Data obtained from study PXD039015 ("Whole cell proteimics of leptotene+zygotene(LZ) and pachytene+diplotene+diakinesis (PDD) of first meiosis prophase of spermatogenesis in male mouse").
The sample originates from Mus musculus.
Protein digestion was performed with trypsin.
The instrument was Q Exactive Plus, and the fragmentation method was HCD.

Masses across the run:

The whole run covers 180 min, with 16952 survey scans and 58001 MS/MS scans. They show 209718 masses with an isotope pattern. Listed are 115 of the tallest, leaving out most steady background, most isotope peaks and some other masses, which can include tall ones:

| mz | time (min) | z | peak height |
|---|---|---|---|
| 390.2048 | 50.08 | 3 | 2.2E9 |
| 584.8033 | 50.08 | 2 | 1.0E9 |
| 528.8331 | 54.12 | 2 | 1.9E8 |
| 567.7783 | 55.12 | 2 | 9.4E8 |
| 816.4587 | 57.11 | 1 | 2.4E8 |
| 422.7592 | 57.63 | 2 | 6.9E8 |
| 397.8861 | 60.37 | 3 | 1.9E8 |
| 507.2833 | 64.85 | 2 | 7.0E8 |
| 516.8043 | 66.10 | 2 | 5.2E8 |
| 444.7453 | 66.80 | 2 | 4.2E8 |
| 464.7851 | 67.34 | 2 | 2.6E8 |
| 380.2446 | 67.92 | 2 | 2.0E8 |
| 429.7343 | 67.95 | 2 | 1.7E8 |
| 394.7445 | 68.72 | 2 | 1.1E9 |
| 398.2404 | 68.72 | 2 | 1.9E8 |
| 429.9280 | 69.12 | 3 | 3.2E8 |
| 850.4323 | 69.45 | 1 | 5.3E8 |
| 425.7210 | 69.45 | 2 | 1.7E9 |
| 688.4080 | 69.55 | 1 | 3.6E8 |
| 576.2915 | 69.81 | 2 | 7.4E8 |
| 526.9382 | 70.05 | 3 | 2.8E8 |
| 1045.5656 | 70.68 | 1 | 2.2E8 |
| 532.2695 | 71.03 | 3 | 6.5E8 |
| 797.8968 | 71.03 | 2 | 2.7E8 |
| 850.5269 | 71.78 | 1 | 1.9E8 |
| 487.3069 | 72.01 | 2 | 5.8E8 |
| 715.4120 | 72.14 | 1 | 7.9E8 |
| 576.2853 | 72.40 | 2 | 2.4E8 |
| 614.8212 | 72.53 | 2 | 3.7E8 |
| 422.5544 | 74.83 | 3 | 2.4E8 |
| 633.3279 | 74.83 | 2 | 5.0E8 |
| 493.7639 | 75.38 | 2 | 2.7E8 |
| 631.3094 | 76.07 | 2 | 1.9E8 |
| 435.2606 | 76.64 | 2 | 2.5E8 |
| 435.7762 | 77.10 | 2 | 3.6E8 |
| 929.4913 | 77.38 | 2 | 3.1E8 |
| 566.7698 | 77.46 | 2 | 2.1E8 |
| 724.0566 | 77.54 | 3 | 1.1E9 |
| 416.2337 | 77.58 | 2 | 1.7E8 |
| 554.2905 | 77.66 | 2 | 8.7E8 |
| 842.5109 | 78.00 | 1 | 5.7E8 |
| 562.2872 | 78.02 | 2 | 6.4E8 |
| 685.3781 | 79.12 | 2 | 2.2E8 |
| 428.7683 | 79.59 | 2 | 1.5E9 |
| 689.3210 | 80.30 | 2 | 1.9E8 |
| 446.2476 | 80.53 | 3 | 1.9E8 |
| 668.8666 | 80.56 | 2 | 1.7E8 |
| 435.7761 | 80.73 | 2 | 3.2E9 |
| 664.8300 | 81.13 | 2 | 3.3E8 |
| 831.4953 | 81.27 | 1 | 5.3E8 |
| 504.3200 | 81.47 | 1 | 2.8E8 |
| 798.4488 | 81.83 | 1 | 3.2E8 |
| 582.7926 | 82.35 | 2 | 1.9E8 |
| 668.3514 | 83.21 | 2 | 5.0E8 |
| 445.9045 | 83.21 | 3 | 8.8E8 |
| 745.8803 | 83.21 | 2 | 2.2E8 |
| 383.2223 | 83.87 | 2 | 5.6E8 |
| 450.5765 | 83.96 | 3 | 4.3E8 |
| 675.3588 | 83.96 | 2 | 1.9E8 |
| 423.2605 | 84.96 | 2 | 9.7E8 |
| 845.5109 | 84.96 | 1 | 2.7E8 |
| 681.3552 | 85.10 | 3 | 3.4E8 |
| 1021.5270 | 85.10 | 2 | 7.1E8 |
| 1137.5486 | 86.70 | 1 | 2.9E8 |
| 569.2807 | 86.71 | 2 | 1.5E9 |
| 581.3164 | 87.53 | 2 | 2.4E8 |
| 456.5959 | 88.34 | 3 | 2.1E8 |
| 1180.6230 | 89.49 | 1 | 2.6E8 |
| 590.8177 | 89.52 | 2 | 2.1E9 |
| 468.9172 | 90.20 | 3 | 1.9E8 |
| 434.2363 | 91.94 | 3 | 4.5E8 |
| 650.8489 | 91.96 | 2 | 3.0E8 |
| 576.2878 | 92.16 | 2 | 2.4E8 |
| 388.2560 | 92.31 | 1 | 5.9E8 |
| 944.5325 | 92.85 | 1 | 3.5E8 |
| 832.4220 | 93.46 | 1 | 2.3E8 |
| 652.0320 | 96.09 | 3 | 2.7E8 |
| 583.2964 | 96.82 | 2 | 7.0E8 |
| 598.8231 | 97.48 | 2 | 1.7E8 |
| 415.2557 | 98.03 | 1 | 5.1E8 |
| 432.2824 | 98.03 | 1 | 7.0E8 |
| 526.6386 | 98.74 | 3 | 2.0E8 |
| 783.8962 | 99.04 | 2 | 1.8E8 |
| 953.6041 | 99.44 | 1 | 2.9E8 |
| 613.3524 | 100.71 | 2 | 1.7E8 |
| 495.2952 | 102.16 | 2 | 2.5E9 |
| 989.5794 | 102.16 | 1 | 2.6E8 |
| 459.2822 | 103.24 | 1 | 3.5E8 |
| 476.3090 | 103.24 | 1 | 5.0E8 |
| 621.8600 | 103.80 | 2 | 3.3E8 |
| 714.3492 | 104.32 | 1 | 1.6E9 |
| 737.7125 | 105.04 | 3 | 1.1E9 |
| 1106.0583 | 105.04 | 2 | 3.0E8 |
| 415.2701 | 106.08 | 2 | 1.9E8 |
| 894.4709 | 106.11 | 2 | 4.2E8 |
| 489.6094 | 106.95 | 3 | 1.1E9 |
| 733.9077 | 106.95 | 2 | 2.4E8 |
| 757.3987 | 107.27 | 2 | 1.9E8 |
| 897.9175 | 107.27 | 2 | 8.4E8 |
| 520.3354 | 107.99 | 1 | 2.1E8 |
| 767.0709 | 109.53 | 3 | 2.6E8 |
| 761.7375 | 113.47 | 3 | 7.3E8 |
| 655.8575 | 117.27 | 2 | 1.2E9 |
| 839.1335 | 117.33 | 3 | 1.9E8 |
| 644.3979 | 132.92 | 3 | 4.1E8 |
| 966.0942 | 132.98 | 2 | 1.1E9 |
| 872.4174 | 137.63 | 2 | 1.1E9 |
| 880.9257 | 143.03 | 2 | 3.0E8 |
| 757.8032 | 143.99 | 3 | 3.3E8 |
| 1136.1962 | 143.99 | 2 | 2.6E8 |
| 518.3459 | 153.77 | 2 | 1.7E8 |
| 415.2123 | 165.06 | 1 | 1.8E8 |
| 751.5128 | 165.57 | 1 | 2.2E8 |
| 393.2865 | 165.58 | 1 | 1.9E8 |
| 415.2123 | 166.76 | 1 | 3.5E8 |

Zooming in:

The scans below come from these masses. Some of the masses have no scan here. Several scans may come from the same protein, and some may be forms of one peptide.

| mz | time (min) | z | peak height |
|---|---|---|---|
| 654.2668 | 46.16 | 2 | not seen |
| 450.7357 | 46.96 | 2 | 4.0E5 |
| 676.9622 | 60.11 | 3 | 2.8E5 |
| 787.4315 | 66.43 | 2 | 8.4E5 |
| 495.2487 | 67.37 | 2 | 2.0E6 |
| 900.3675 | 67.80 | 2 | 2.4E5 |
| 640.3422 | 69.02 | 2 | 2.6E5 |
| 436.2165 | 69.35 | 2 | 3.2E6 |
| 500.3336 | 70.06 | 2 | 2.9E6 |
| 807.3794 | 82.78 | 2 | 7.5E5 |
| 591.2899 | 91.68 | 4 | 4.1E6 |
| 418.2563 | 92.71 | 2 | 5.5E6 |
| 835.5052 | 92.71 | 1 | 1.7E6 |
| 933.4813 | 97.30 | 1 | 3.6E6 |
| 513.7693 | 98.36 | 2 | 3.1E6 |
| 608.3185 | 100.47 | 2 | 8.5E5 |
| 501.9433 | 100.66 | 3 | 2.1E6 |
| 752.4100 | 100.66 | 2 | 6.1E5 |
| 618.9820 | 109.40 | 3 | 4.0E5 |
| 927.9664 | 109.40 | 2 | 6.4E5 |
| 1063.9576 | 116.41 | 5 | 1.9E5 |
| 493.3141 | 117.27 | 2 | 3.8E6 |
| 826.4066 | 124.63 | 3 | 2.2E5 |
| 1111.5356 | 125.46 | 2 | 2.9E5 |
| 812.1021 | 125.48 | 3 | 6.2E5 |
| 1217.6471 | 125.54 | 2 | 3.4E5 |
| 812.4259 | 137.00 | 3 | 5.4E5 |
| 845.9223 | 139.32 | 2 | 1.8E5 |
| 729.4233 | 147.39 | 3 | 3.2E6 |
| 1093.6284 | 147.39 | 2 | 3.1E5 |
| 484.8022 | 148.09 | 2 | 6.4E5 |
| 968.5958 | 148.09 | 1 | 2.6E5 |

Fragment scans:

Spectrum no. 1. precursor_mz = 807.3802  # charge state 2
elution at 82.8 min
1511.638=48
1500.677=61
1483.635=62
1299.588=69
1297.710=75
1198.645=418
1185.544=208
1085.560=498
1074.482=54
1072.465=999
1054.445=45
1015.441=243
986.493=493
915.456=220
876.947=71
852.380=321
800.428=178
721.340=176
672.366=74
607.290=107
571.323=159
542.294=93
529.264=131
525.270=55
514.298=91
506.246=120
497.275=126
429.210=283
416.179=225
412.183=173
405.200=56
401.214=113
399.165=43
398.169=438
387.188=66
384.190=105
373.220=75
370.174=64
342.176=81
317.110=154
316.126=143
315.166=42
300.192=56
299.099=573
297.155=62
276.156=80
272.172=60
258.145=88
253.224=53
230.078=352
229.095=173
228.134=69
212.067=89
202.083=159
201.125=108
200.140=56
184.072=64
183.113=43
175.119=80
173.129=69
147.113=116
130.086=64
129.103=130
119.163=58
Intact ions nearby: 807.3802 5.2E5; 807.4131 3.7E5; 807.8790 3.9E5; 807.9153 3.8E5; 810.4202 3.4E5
Proposed peptide: ISNNLGYMNTTEEK
Probability: 99%
Source protein: Ubiquitin carboxyl-terminal hydrolase 32 (Usp32, F8VPZ3)
Ions assigned: 147.11 y1 | 276.16 y2 | 405.20 y3 | 506.25 y4 | 607.29 y5 | 721.34 y6 | 852.38 y7 | 1015.44 y8 | 1072.47 y9 | 1185.54 y10 | 1299.59 y11 | 1500.68 y13 | 201.13 b2 | 315.17 b3 | 429.21 b4 | 542.29 b5 | 129.10 y1-H2O | 130.09 y1-NH3 | 258.15 y2-H2O | 387.19 y3-H2O | 1054.45 y9-H2O | 1483.64 y13-NH3 | 183.11 b2-H2O | 297.16 b3-H2O | 412.18 b4-NH3 | 525.27 b5-NH3 | 173.13 a2 | 401.21 a4 | 514.30 a5 | 316.13 int. SNN | 342.18 int. NNL

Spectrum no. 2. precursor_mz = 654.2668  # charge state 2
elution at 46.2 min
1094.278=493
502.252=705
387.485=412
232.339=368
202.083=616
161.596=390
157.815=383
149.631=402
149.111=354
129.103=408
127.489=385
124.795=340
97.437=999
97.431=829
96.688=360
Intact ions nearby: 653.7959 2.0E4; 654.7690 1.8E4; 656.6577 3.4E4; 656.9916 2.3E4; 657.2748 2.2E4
Proposed peptide: SNDSTDGEPEEK
Probability: 60%
Source protein: B-TFIID TATA-box binding protein associated factor 1 (Btaf1, E9QAE3), if the peptide is right
Ions assigned: 502.25 y4 | 202.08 b2 | 129.10 y1-H2O

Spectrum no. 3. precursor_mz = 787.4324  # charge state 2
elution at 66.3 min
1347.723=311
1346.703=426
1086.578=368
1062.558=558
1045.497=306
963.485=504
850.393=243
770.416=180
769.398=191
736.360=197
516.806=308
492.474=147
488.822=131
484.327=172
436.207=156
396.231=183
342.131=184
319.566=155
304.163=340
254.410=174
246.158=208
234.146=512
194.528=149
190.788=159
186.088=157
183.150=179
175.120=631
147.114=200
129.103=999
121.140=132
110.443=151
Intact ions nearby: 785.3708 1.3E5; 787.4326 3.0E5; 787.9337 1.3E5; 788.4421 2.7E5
Proposed peptide: KVANVVINQTASDSK
Probability: 99%
Source protein: B-TFIID TATA-box binding protein associated factor 1 (Btaf1, E9QAE3)
Ions assigned: 147.11 y1 | 234.15 y2 | 436.21 y4 | 736.36 y7 | 850.39 y8 | 963.49 y9 | 1062.56 y10 | 1346.70 y13 | 129.10 y1-H2O | 396.23 b4-NH3

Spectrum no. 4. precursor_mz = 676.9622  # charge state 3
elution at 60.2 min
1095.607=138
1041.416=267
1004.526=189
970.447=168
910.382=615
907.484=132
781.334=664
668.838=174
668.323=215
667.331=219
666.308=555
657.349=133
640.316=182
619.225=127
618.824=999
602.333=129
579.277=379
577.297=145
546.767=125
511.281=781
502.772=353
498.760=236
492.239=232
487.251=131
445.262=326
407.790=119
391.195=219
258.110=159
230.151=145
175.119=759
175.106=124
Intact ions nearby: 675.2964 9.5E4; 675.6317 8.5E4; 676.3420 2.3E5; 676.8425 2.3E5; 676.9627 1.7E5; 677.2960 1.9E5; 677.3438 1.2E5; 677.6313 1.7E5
Proposed peptide: TKQEPTESSMEDSSTTDR
Probability: 99%
Source protein: B-TFIID TATA-box binding protein associated factor 1 (Btaf1, E9QAE3)
Ions assigned: 175.12 y1 | 391.20 y3 | 492.24 y4 | 579.28 y5 | 666.31 y6 | 781.33 y7 | 910.38 y8 | 1041.42 y9 | 230.15 b2 | 487.25 b4 | 667.33 b6-H2O | 668.32 b6-NH3 | 970.45 b9-H2O | 258.11 int. QE

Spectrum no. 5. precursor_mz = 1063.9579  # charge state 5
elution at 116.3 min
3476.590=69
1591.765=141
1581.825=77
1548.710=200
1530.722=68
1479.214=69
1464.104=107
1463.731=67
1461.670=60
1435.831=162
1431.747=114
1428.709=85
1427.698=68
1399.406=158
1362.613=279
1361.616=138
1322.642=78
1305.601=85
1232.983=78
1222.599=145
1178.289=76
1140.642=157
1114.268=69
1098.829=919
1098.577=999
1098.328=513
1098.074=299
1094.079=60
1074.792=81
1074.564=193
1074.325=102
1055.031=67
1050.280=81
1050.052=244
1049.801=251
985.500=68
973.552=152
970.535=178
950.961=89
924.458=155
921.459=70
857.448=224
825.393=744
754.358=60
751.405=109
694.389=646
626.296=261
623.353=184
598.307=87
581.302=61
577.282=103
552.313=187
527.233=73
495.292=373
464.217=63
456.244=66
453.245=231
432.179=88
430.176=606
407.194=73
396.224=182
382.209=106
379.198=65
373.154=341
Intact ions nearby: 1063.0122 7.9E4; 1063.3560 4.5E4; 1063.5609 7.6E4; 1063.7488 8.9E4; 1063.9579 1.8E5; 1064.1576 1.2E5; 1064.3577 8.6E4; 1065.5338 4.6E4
Proposed peptide: none found

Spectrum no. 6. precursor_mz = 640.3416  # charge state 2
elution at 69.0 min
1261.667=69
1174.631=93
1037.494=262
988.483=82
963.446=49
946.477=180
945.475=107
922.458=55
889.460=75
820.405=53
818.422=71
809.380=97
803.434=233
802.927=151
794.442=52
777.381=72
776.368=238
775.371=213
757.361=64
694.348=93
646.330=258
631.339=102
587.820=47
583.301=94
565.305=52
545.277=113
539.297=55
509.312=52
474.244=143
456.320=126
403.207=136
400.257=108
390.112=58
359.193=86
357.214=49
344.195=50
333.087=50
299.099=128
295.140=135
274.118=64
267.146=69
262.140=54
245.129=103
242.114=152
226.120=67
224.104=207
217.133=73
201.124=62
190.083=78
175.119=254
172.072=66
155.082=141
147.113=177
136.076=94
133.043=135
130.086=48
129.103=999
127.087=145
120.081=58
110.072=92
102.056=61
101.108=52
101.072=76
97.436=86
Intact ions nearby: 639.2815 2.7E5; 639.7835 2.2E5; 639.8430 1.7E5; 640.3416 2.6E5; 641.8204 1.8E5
Proposed peptide: no confident match

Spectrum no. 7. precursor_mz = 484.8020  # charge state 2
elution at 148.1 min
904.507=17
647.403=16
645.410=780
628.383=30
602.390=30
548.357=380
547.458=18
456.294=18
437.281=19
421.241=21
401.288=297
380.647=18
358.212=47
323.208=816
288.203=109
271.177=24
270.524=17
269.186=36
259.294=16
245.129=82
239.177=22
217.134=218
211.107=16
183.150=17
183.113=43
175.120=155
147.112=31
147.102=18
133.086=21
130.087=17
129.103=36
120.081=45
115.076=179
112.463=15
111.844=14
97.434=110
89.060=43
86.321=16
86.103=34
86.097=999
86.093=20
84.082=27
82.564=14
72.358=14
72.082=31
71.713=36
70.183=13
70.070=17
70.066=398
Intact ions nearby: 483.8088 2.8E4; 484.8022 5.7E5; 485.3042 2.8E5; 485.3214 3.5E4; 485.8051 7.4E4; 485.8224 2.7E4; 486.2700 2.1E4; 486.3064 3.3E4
Proposed peptide: [Gln->pyro-Glu]-QVLPFLLR
Probability: 99%
Source protein: B-TFIID TATA-box binding protein associated factor 1 (Btaf1, E9QAE3)
Ions assigned: 175.12 y1 | 288.20 y2 | 401.29 y3 | 548.36 y4 | 645.41 y5 | 323.21 y5++ | 211.11 b2 | 421.24 b4 | 271.18 y2-NH3 | 628.38 y5-NH3 | 183.11 a2 | 217.13 int. PF-CO | 245.13 int. PF | 358.21 int. LPF | 70.07 Imm-P | 72.08 Imm-V | 86.10 Imm-L/I | 120.08 Imm-F

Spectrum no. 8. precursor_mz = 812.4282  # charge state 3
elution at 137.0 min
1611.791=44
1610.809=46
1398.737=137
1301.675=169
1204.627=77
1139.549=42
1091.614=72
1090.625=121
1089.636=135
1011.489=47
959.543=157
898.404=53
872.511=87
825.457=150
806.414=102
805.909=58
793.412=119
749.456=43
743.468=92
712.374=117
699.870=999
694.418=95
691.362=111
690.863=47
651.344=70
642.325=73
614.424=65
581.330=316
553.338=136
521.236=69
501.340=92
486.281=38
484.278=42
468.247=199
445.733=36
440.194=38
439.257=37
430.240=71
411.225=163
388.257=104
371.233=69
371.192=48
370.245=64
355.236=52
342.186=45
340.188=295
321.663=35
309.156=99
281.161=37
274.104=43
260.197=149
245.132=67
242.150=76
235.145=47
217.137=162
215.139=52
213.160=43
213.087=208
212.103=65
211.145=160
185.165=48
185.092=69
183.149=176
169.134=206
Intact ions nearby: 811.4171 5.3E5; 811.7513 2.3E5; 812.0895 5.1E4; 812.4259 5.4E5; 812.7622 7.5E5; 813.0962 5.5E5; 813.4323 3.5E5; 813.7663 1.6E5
Proposed peptide: LMPLEAGIPDPPNMSEELIQLK
Probability: 99%
Source protein: B-TFIID TATA-box binding protein associated factor 1 (Btaf1, E9QAE3)
Ions assigned: 260.20 y2 | 388.26 y3 | 501.34 y4 | 614.42 y5 | 743.47 y6 | 872.51 y7 | 959.54 y8 | 1204.63 y10 | 1301.68 y11 | 651.34 y11++ | 1398.74 y12 | 699.87 y12++ | 1610.81 y14 | 805.91 y14++ | 245.13 b2 | 342.19 b3 | 712.37 b7 | 825.46 b8 | 370.25 y3-H2O | 371.23 y3-NH3 | 690.86 y12-H2O++ | 691.36 y12-NH3++ | 217.14 a2 | 806.41 parent-H2O+++ | 183.15 int. PL-CO | 185.09 int. PD-CO | 211.15 int. PL | 212.10 int. PN | 213.09 int. PD | 242.15 int. IQ | 309.16 int. PPN | 340.19 int. PLE | 355.24 int. LIQ | 371.19 int. LEAG | 411.23 int. PLEA | 440.19 int. PPNM | 468.25 int. PLEAG | 484.28 int. ELIQ | 521.24 int. PDPPN | 581.33 int. PLEAGI

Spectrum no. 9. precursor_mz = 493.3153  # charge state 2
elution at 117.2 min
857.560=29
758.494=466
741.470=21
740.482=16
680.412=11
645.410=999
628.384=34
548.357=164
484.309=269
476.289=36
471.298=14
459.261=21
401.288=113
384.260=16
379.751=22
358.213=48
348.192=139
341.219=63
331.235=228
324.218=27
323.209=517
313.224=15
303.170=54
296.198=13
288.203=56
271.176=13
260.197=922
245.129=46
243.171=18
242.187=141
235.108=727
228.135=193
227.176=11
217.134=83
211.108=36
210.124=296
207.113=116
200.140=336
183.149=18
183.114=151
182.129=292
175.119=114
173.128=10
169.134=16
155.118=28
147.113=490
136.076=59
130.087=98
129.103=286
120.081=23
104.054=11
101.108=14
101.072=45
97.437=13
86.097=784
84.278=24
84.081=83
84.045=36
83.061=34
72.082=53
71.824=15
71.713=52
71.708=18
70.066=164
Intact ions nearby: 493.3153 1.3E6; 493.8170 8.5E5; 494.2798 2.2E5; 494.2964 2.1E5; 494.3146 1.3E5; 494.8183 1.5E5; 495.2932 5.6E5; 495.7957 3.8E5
Against scan 7, this peptide measures about 17.03 Da heavier. The peaks in common include that scan's y1, y2, y3, y4, y5 and y5++. Shifted by that mass: that scan's b2 to 228.14.
Proposed peptide: QVLPFLLR
Probability: 99%
Source protein: B-TFIID TATA-box binding protein associated factor 1 (Btaf1, E9QAE3)
Ions assigned: 175.12 y1 | 288.20 y2 | 401.29 y3 | 548.36 y4 | 645.41 y5 | 323.21 y5++ | 758.49 y6 | 379.75 y6++ | 857.56 y7 | 228.14 b2 | 341.22 b3 | 271.18 y2-NH3 | 384.26 y3-NH3 | 628.38 y5-NH3 | 741.47 y6-NH3 | 210.12 b2-H2O | 211.11 b2-NH3 | 680.41 b6-H2O | 101.07 a1 | 200.14 a2 | 313.22 a3 | 484.31 parent-H2O++ | 217.13 int. PF-CO | 227.18 int. LL | 245.13 int. PF | 358.21 int. LPF | 471.30 int. LPFL | 70.07 Imm-P | 72.08 Imm-V | 84.05 Imm-Q-NH3 | 86.10 Imm-L/I | 120.08 Imm-F

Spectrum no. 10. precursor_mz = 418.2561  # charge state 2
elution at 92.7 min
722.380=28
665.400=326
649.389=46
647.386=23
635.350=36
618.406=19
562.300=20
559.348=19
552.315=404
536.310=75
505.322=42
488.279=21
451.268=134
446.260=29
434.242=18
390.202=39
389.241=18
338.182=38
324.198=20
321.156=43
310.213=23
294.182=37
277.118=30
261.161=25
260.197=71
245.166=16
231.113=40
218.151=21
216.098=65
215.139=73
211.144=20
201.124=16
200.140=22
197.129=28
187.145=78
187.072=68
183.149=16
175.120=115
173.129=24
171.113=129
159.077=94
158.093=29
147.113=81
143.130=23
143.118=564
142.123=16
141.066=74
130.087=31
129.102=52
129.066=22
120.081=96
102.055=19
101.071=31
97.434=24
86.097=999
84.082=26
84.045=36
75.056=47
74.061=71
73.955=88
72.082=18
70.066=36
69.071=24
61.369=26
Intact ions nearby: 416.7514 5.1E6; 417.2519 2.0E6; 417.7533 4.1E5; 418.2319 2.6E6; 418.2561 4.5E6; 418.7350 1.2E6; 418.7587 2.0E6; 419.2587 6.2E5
Proposed peptide: GIITLYR
Probability: 99%
Source protein: B-TFIID TATA-box binding protein associated factor 1 (Btaf1, E9QAE3)
Ions assigned: 175.12 y1 | 338.18 y2 | 451.27 y3 | 552.32 y4 | 665.40 y5 | 171.11 b2 | 158.09 y1-NH3 | 321.16 y2-NH3 | 434.24 y3-NH3 | 647.39 y5-H2O | 324.20 y5-H2O++ | 143.12 a2 | 187.15 int. IT-CO | 197.13 int. IT-H2O | 215.14 int. IT | 74.06 Imm-T | 86.10 Imm-L/I

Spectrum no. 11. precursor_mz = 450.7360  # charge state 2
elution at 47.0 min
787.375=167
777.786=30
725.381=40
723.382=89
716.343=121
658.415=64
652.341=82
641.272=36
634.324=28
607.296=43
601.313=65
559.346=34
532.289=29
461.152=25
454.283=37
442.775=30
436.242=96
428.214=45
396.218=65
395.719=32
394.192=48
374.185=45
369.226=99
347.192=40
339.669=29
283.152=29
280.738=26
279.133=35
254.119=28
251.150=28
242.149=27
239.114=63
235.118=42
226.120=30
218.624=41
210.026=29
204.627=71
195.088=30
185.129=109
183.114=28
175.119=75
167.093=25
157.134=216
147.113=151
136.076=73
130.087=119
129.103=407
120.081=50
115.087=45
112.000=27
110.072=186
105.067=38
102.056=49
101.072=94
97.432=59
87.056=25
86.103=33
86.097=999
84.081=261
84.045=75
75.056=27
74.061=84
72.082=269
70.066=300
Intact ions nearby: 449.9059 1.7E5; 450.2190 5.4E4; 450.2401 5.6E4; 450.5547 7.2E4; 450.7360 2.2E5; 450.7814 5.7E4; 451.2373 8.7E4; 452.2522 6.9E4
Proposed peptide: IADM[Oxidation]GHLK
Probability: 99%
Source protein: Proliferating cell nuclear antigen (Pcna, P17918) (or a close relative)
Ions assigned: 147.11 y1 | 454.28 y4 | 601.31 y5 | 716.34 y6 | 787.38 y7 | 394.19 y7++ | 185.13 b2 | 641.27 b6 | 129.10 y1-H2O | 130.09 y1-NH3 | 652.34 y6-CH4SO | 723.38 y7-CH4SO | 157.13 a2 | 84.08 Imm-K-NH3 | 86.10 Imm-L/I | 110.07 Imm-H

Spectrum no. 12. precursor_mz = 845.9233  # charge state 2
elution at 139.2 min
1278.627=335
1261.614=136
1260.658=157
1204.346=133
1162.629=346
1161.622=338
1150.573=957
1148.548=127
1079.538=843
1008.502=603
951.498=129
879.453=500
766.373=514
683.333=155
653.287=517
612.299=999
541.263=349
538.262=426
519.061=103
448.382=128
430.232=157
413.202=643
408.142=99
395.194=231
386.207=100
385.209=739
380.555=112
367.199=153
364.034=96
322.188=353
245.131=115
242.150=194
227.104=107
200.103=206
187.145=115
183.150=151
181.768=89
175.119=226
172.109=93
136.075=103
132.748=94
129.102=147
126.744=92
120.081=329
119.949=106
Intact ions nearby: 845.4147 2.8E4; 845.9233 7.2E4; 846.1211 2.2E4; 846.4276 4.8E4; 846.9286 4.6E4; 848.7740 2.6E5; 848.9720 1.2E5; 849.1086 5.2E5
Proposed peptide: [Gln->pyro-Glu]-QSTLQAAELIDSEFR
Probability: 99%
Source protein: B-TFIID TATA-box binding protein associated factor 1 (Btaf1, E9QAE3)
Ions assigned: 175.12 y1 | 322.19 y2 | 538.26 y4 | 653.29 y5 | 766.37 y6 | 879.45 y7 | 1008.50 y8 | 1079.54 y9 | 1150.57 y10 | 1278.63 y11 | 413.20 b4 | 541.26 b5 | 612.30 b6 | 683.33 b7 | 1261.61 y11-NH3 | 395.19 b4-H2O | 385.21 a4 | 172.11 int. QA-CO | 200.10 int. QA | 242.15 int. LQ | 430.23 int. STLQ | 120.08 Imm-F

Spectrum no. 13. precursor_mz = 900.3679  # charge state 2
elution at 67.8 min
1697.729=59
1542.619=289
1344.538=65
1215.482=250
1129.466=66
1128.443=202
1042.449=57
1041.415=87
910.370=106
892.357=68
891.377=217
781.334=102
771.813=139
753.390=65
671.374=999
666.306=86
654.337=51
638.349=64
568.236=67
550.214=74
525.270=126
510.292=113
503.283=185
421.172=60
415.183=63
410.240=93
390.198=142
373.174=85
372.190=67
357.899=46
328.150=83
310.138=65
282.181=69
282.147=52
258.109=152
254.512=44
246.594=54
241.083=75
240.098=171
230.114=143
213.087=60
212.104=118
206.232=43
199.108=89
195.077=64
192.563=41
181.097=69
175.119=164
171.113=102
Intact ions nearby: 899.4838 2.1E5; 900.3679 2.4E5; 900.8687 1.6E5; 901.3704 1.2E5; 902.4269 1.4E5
Against scan 4, this peptide measures about 229.14 Da lighter. Shared peaks include scan 4's y1, y6, y7, y8 and y9. Moved by the same mass: scan 4's b4 to 258.11 (b2 here).
Proposed peptide: QEPTESSMEDSSTTDR
Probability: 99%
Source protein: B-TFIID TATA-box binding protein associated factor 1 (Btaf1, E9QAE3)
Ions assigned: 175.12 y1 | 666.31 y6 | 781.33 y7 | 910.37 y8 | 1041.42 y9 | 1128.44 y10 | 1215.48 y11 | 1344.54 y12 | 1542.62 y14 | 771.81 y14++ | 258.11 b2 | 892.36 y8-H2O | 240.10 b2-H2O | 241.08 b2-NH3 | 230.11 a2 | 171.11 int. PT-CO | 181.10 int. PT-H2O | 199.11 int. PT | 310.14 int. EPT-H2O | 328.15 int. EPT | 415.18 int. PTES

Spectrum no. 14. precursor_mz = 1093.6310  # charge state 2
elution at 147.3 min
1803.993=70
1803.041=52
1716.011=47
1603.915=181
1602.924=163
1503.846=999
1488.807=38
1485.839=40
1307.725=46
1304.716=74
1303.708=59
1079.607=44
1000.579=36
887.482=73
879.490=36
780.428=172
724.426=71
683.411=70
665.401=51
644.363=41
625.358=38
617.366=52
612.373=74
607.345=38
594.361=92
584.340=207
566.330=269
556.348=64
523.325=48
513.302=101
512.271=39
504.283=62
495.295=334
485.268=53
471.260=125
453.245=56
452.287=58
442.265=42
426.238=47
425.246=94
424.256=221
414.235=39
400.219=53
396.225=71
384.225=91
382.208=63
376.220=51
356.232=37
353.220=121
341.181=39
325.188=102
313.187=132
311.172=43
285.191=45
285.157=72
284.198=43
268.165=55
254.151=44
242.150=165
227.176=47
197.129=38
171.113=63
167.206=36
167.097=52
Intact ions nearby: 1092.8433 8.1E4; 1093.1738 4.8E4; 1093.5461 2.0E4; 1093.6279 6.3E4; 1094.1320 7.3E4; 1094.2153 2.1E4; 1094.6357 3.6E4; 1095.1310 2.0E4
Proposed peptide: AVAAASLVPVVESLVYLQTQK
Probability: 99%
Source protein: B-TFIID TATA-box binding protein associated factor 1 (Btaf1, E9QAE3)
Ions assigned: 376.22 y3 | 504.28 y4 | 617.37 y5 | 780.43 y6 | 879.49 y7 | 1079.61 y9 | 1307.73 y11 | 1503.85 y13 | 1602.92 y14 | 1716.01 y15 | 1803.04 y16 | 171.11 b2 | 242.15 b3 | 313.19 b4 | 384.23 b5 | 471.26 b6 | 584.34 b7 | 683.41 b8 | 1485.84 y13-H2O | 453.25 b6-H2O | 566.33 b7-H2O | 665.40 b8-H2O | 285.19 a4 | 356.23 a5 | 556.35 a7 | 197.13 int. VP | 512.27 int. PVVES | 625.36 int. PVVESL | 1603.92 y14 13C

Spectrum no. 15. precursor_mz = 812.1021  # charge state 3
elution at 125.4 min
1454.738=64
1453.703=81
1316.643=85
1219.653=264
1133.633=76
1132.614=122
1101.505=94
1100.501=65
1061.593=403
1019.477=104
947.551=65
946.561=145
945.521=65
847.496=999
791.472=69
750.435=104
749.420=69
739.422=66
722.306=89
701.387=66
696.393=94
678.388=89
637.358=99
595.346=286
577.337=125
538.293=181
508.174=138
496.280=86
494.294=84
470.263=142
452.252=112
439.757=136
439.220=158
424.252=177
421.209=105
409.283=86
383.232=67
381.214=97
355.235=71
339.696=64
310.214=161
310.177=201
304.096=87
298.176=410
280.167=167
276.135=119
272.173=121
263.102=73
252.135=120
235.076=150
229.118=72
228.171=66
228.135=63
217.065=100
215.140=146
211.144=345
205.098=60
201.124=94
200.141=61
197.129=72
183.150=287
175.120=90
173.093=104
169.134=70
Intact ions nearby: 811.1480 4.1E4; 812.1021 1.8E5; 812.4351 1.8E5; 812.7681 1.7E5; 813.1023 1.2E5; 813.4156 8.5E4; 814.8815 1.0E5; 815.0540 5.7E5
Proposed peptide: ATPLSPTVTLSM[Oxidation]SADVPLVVEYK
Probability: 99%
Source protein: Proliferating cell nuclear antigen (Pcna, P17918)
Ions assigned: 310.18 y2 | 439.22 y3 | 538.29 y4 | 637.36 y5 | 750.44 y6 | 847.50 y7 | 424.25 y7++ | 946.56 y8 | 1061.59 y9 | 1132.61 y10 | 1219.65 y11 | 1453.70 y13 | 173.09 b2 | 383.23 b4 | 470.26 b5 | 421.21 y3-H2O | 252.14 b3-H2O | 452.25 b5-H2O | 749.42 b8-H2O | 355.24 a4 | 169.13 int. VP-CO | 183.15 int. PL-CO | 197.13 int. VP | 201.12 int. LS | 211.14 int. PL | 215.14 int. TL | 217.07 int. SM[Oxidation]-H2O | 229.12 int. VE | 235.08 int. SM[Oxidation] | 280.17 int. PLS-H2O | 298.18 int. PLS | 310.21 int. VPL | 409.28 int. VPLV | 496.28 int. PLSPT | 595.35 int. PLSPTV | 701.39 int. PLVVEY

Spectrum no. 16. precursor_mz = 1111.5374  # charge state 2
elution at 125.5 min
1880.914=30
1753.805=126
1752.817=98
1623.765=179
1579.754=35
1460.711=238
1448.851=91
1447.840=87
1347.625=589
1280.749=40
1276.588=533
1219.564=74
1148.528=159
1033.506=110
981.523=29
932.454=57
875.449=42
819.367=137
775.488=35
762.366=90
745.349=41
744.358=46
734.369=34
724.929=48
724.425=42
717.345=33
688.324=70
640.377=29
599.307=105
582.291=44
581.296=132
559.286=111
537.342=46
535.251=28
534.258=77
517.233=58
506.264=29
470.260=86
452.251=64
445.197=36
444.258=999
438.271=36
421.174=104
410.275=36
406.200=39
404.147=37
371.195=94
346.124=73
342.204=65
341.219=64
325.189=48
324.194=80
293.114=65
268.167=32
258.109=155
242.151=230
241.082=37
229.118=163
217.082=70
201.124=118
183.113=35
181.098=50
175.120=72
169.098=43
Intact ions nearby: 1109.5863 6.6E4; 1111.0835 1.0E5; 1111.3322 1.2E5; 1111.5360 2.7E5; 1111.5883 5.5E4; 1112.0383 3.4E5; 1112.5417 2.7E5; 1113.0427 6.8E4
Proposed peptide: EVLQEYIAGADTIMEDPATR
Probability: 99%
Source protein: B-TFIID TATA-box binding protein associated factor 1 (Btaf1, E9QAE3)
Ions assigned: 175.12 y1 | 444.26 y4 | 559.29 y5 | 688.32 y6 | 819.37 y7 | 932.45 y8 | 1033.51 y9 | 1148.53 y10 | 1219.56 y11 | 1276.59 y12 | 1347.63 y13 | 1460.71 y14 | 1623.77 y15 | 1752.82 y16 | 229.12 b2 | 342.20 b3 | 470.26 b4 | 599.31 b5 | 762.37 b6 | 875.45 b7 | 324.19 b3-H2O | 452.25 b4-H2O | 581.30 b5-H2O | 744.36 b6-H2O | 745.35 b6-NH3 | 201.12 a2 | 734.37 a6 | 169.10 int. PA | 217.08 int. DT | 242.15 int. LQ | 258.11 int. QE | 293.11 int. EY | 341.22 int. VLQ | 371.20 int. LQE | 406.20 int. EYI | 421.17 int. QEY | 534.26 int. LQEY | 1753.81 y16 13C

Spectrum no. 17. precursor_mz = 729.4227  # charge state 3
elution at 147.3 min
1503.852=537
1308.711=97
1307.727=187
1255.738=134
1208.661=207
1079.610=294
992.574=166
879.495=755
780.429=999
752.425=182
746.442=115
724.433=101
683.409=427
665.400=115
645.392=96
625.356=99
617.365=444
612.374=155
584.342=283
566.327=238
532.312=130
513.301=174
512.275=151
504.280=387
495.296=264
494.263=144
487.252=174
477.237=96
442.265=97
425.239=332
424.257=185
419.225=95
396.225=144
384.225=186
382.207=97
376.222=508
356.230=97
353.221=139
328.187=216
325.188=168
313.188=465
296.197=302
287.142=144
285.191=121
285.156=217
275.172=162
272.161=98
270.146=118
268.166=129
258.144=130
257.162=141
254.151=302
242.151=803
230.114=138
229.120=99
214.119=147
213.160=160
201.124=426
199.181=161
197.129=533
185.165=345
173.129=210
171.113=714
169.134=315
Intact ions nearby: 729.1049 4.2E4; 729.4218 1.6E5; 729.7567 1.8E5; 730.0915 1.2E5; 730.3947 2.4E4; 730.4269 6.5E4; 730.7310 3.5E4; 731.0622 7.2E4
The same neutral mass as scan 14, in a different charge state and at about the same time. Shared peaks include that scan's y3, y4, y5, y6, y7, y9, y11 and y13.
Proposed peptide: AVAAASLVPVVESLVYLQTQK
Probability: 99%
Source protein: B-TFIID TATA-box binding protein associated factor 1 (Btaf1, E9QAE3)
Ions assigned: 275.17 y2 | 376.22 y3 | 504.28 y4 | 617.37 y5 | 780.43 y6 | 879.50 y7 | 992.57 y8 | 1079.61 y9 | 1208.66 y10 | 1307.73 y11 | 1503.85 y13 | 752.43 y13++ | 171.11 b2 | 242.15 b3 | 313.19 b4 | 384.23 b5 | 584.34 b7 | 683.41 b8 | 257.16 y2-H2O | 258.14 y2-NH3 | 487.25 y4-NH3 | 382.21 y6-NH3++ | 566.33 b7-H2O | 665.40 b8-H2O | 285.19 a4 | 356.23 a5 | 169.13 int. VP-CO | 173.13 int. SL-CO | 197.13 int. VP | 201.12 int. SL | 214.12 int. AAA | 229.12 int. VE | 230.11 int. QT | 254.15 int. ASL-H2O | 272.16 int. ASL | 296.20 int. VPV | 425.24 int. PVVE | 512.28 int. PVVES | 625.36 int. PVVESL
Probable co-eluting peptide: VIDLFTIKPLDIATIISNAK (3+, m/z 729.10): 213.16 b2 | 328.19 b3 | 419.23 y4 | 532.31 y5 | 645.39 y6 | 746.44 y7 | 1255.74 b11

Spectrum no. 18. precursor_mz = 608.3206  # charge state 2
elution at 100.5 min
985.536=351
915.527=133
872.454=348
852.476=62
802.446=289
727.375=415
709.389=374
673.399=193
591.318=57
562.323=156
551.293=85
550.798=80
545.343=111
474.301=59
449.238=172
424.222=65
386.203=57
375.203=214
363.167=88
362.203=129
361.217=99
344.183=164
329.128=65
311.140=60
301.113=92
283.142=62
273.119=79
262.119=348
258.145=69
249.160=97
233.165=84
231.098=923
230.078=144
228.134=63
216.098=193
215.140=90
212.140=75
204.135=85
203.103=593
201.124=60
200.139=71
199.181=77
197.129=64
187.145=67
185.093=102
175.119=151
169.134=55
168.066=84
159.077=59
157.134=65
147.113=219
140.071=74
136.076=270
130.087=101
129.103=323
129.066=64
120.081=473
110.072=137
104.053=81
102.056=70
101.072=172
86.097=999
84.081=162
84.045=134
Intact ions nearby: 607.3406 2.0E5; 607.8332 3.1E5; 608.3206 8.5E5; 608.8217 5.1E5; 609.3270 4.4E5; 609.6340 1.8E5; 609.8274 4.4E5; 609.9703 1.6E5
Proposed peptide: TELYFLSSQK
Probability: 99%
Source protein: Ubiquitin carboxyl-terminal hydrolase 32 (Usp32, F8VPZ3)
Ions assigned: 147.11 y1 | 362.20 y3 | 449.24 y4 | 562.32 y5 | 709.39 y6 | 872.45 y7 | 985.54 y8 | 231.10 b2 | 344.18 b3 | 129.10 y1-H2O | 130.09 y1-NH3 | 258.15 y2-NH3 | 203.10 a2 | 201.12 int. LS | 216.10 int. SQ | 283.14 int. YF-CO | 311.14 int. YF | 424.22 int. LYF | 84.05 Imm-E-H2O | 84.08 Imm-K-NH3 | 86.10 Imm-L/I | 101.07 Imm-Q | 102.06 Imm-E | 120.08 Imm-F | 136.08 Imm-Y

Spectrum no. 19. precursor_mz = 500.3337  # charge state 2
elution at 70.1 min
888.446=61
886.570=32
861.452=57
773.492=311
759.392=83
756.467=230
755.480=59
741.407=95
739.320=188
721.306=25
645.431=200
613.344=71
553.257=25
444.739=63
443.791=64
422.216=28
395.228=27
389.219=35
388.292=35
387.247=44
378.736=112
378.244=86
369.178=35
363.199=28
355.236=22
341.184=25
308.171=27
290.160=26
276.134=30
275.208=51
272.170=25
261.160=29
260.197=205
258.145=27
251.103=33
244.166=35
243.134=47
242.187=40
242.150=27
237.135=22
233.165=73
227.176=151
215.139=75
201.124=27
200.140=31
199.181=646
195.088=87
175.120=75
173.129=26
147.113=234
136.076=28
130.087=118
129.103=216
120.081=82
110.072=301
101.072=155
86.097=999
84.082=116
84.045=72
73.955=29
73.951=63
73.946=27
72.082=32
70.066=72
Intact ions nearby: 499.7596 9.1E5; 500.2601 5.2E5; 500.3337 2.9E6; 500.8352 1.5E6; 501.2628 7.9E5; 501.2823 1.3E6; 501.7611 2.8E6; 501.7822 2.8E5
Proposed peptide: LIQGSILKK
Probability: 99%
Source protein: Proliferating cell nuclear antigen (Pcna, P17918)
Ions assigned: 147.11 y1 | 275.21 y2 | 388.29 y3 | 645.43 y6 | 773.49 y7 | 387.25 y7++ | 886.57 y8 | 443.79 y8++ | 227.18 b2 | 355.24 b3 | 129.10 y1-H2O | 130.09 y1-NH3 | 755.48 y7-H2O | 756.47 y7-NH3 | 378.24 y7-H2O++ | 378.74 y7-NH3++ | 395.23 b4-NH3 | 199.18 a2 | 173.13 int. SI-CO | 201.12 int. SI | 242.15 int. IQ | 242.19 int. LK | 258.15 int. GSI | 84.05 Imm-Q-NH3 | 84.08 Imm-K-NH3 | 86.10 Imm-L/I | 101.07 Imm-Q
Probable co-eluting peptide: HGINMADIK (2+, m/z 499.76): 195.09 b2 | 260.20 y2 | 308.17 b3 | 422.22 b4 | 553.26 b5 | 739.32 b7 | 861.45 y8

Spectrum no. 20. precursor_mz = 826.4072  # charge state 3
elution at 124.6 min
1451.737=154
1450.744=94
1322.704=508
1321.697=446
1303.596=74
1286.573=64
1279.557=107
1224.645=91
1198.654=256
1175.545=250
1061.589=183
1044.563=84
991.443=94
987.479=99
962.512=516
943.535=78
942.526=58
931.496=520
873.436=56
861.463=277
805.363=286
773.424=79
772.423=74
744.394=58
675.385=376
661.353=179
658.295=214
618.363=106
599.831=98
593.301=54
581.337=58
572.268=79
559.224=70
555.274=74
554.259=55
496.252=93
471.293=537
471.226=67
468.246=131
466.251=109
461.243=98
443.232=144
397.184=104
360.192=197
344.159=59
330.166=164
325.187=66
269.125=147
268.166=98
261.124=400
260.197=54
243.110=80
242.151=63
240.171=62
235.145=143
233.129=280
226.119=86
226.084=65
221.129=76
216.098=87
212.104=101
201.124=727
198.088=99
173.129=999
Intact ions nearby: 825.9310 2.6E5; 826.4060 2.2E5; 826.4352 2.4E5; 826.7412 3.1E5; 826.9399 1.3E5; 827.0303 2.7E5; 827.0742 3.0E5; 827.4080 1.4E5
Proposed peptide: HGSYNVFWSSNPGLPQLTDMVK
Probability: 90%
Source protein: Mannosyl-oligosaccharide glucosidase (Mogs, Q80UM7)
Ions assigned: 593.30 y5 | 931.50 y8 | 466.25 y8++ | 1198.65 y11 | 599.83 y11++ | 559.22 b5 | 658.30 b6 | 805.36 b7 | 991.44 b8 | 1279.56 b11 | 360.19 y3-NH3

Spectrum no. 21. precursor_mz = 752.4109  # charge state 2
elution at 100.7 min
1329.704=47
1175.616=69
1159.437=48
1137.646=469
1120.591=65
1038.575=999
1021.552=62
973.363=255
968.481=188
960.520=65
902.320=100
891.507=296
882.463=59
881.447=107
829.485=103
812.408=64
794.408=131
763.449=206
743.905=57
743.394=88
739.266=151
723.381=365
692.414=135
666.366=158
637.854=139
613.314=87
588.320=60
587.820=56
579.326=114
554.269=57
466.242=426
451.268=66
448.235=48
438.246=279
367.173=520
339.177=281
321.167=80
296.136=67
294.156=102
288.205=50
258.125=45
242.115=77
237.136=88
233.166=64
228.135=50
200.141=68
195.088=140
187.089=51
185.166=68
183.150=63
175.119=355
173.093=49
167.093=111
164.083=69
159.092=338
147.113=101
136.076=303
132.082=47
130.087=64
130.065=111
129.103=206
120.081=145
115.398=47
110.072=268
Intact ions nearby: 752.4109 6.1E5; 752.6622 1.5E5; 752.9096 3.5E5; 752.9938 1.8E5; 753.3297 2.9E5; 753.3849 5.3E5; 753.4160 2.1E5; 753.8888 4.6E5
Proposed peptide: ATGHVFQALQYLR
Probability: 99%
Source protein: B-TFIID TATA-box binding protein associated factor 1 (Btaf1, E9QAE3)
Ions assigned: 175.12 y1 | 288.21 y2 | 451.27 y3 | 579.33 y4 | 692.41 y5 | 763.45 y6 | 891.51 y7 | 1038.58 y8 | 1137.65 y9 | 637.85 y10++ | 666.37 y11++ | 173.09 b2 | 367.17 b4 | 466.24 b5 | 613.31 b6 | 812.41 b8 | 1329.70 b12 | 1021.55 y8-NH3 | 448.24 b5-H2O | 339.18 a4 | 438.25 a5 | 743.91 parent-NH3++ | 167.09 int. GH-CO | 195.09 int. GH | 237.14 int. HV | 294.16 int. GHV | 296.14 int. TGH | 110.07 Imm-H | 120.08 Imm-F | 136.08 Imm-Y

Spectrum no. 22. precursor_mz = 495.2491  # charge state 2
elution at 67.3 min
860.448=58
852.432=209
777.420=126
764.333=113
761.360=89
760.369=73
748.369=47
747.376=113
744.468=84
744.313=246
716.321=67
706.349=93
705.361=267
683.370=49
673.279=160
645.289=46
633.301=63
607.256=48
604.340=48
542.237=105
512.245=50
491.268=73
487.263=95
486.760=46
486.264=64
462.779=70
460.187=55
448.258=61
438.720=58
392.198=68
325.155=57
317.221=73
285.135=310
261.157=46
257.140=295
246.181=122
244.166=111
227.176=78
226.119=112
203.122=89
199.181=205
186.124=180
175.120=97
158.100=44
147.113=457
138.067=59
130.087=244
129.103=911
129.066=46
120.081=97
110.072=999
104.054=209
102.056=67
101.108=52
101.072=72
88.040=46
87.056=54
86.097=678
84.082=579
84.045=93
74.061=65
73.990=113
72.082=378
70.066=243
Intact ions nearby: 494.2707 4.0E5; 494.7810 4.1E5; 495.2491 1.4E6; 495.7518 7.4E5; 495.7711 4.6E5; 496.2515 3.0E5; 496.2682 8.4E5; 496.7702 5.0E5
Proposed peptide: HFGAEMAVK
Probability: 99%
Source protein: B-TFIID TATA-box binding protein associated factor 1 (Btaf1, E9QAE3)
Ions assigned: 147.11 y1 | 246.18 y2 | 317.22 y3 | 448.26 y4 | 705.36 y7 | 852.43 y8 | 285.14 b2 | 542.24 b5 | 673.28 b6 | 744.31 b7 | 129.10 y1-H2O | 130.09 y1-NH3 | 257.14 a2 | 716.32 a7 | 101.07 int. GA-CO | 129.07 int. GA | 72.08 Imm-V | 84.05 Imm-E-H2O | 84.08 Imm-K-NH3 | 101.11 Imm-K | 102.06 Imm-E | 104.05 Imm-M | 110.07 Imm-H | 120.08 Imm-F

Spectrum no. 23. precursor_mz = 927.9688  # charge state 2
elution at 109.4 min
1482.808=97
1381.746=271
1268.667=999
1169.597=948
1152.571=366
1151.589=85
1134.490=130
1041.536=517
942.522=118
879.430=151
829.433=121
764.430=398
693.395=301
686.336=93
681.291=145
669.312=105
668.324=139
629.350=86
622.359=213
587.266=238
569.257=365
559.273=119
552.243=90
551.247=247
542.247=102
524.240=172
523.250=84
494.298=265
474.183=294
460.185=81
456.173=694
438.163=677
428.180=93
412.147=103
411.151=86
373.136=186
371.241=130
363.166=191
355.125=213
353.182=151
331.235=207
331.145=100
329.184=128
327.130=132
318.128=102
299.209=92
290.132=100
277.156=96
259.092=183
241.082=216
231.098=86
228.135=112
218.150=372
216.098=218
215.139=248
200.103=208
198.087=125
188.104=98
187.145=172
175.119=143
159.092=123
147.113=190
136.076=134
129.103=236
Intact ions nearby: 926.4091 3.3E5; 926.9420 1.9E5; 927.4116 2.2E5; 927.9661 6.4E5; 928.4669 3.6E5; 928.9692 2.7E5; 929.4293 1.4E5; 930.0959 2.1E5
Proposed peptide: EENTLVQNYAAQYIAK
Probability: 99%
Source protein: B-TFIID TATA-box binding protein associated factor 1 (Btaf1, E9QAE3)
Ions assigned: 147.11 y1 | 218.15 y2 | 331.24 y3 | 494.30 y4 | 622.36 y5 | 693.40 y6 | 764.43 y7 | 1041.54 y9 | 1169.60 y10 | 1268.67 y11 | 1381.75 y12 | 1482.81 y13 | 259.09 b2 | 373.14 b3 | 474.18 b4 | 587.27 b5 | 686.34 b6 | 129.10 y1-H2O | 1152.57 y10-NH3 | 241.08 b2-H2O | 355.13 b3-H2O | 456.17 b4-H2O | 569.26 b5-H2O | 668.32 b6-H2O | 669.31 b6-NH3 | 231.10 a2 | 559.27 a5 | 187.15 int. TL-CO | 188.10 int. NT-CO | 198.09 int. NT-H2O | 200.10 int. AQ | 215.14 int. TL | 216.10 int. NT | 277.16 int. YI | 329.18 int. NTL | 363.17 int. AQY | 136.08 Imm-Y
Probable co-eluting peptide: IGGVQQDTILAEGLHFR (2+, m/z 927.51): 175.12 y1 | 228.14 b3 | 629.35 y5 | 829.43 y7 | 942.52 y8

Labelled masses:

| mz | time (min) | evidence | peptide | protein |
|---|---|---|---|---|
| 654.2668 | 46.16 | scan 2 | SNDSTDGEPEEK (uncertain) | Btaf1, if the peptide is right |
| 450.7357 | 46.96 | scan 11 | IADM[Oxidation]GHLK | Pcna (or a close relative) |
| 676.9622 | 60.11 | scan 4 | TKQEPTESSMEDSSTTDR | Btaf1 |
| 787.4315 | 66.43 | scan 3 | KVANVVINQTASDSK | Btaf1 |
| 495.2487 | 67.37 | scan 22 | HFGAEMAVK | Btaf1 |
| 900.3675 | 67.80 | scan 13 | QEPTESSMEDSSTTDR | Btaf1 |
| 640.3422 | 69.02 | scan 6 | unassigned | - |
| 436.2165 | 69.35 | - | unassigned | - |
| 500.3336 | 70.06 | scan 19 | LIQGSILKK | Pcna |
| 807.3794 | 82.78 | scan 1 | ISNNLGYMNTTEEK | Usp32 |
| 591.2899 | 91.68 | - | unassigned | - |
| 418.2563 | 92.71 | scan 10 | GIITLYR | Btaf1 |
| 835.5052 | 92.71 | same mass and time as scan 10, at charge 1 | GIITLYR | Btaf1 |
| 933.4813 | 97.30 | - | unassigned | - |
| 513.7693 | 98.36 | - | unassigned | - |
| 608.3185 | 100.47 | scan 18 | TELYFLSSQK | Usp32 |
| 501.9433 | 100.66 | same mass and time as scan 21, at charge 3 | ATGHVFQALQYLR | Btaf1 |
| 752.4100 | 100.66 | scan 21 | ATGHVFQALQYLR | Btaf1 |
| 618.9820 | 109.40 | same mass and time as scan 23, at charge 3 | EENTLVQNYAAQYIAK | Btaf1 |
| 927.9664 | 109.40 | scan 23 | EENTLVQNYAAQYIAK | Btaf1 |
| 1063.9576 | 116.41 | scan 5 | unassigned | - |
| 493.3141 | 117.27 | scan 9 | QVLPFLLR | Btaf1 |
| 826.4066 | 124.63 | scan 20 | HGSYNVFWSSNPGLPQLTDMVK | Mogs |
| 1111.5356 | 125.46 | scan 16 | EVLQEYIAGADTIMEDPATR | Btaf1 |
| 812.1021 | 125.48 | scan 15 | ATPLSPTVTLSM[Oxidation]SADVPLVVEYK | Pcna |
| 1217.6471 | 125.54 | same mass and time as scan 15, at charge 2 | ATPLSPTVTLSM[Oxidation]SADVPLVVEYK | Pcna |
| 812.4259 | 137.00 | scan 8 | LMPLEAGIPDPPNMSEELIQLK | Btaf1 |
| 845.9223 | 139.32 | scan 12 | [Gln->pyro-Glu]-QSTLQAAELIDSEFR | Btaf1 |
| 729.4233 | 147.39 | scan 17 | AVAAASLVPVVESLVYLQTQK | Btaf1 |
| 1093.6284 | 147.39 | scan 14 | AVAAASLVPVVESLVYLQTQK | Btaf1 |
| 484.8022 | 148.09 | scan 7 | [Gln->pyro-Glu]-QVLPFLLR | Btaf1 |
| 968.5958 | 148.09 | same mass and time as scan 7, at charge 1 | [Gln->pyro-Glu]-QVLPFLLR | Btaf1 |

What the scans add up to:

- Scans 1 and 18: 2 peptides of Ubiquitin carboxyl-terminal hydrolase 32 (Usp32, F8VPZ3). These scans cover residues 447-460 and 1086-1095 of its 1604 residues.
- Scans 3, 4, 7, 8, 9, 10, 12, 13, 14, 16, 17, 21, 22 and 23: 12 peptides of B-TFIID TATA-box binding protein associated factor 1 (Btaf1, E9QAE3). These scans cover residues 82-99, 186-200, 247-261, 447-467, 650-669, 887-902, 968-974, 1036-1044, 1215-1236, 1494-1501 and 1563-1575 of its 1848 residues. Scan 2 may belong here too.
- Scans 11, 15 and 19: 3 peptides of Proliferating cell nuclear antigen (Pcna, P17918). These scans cover residues 6-14 and 218-248 of its 261 residues. 1 of the peptides could also come from a close relative.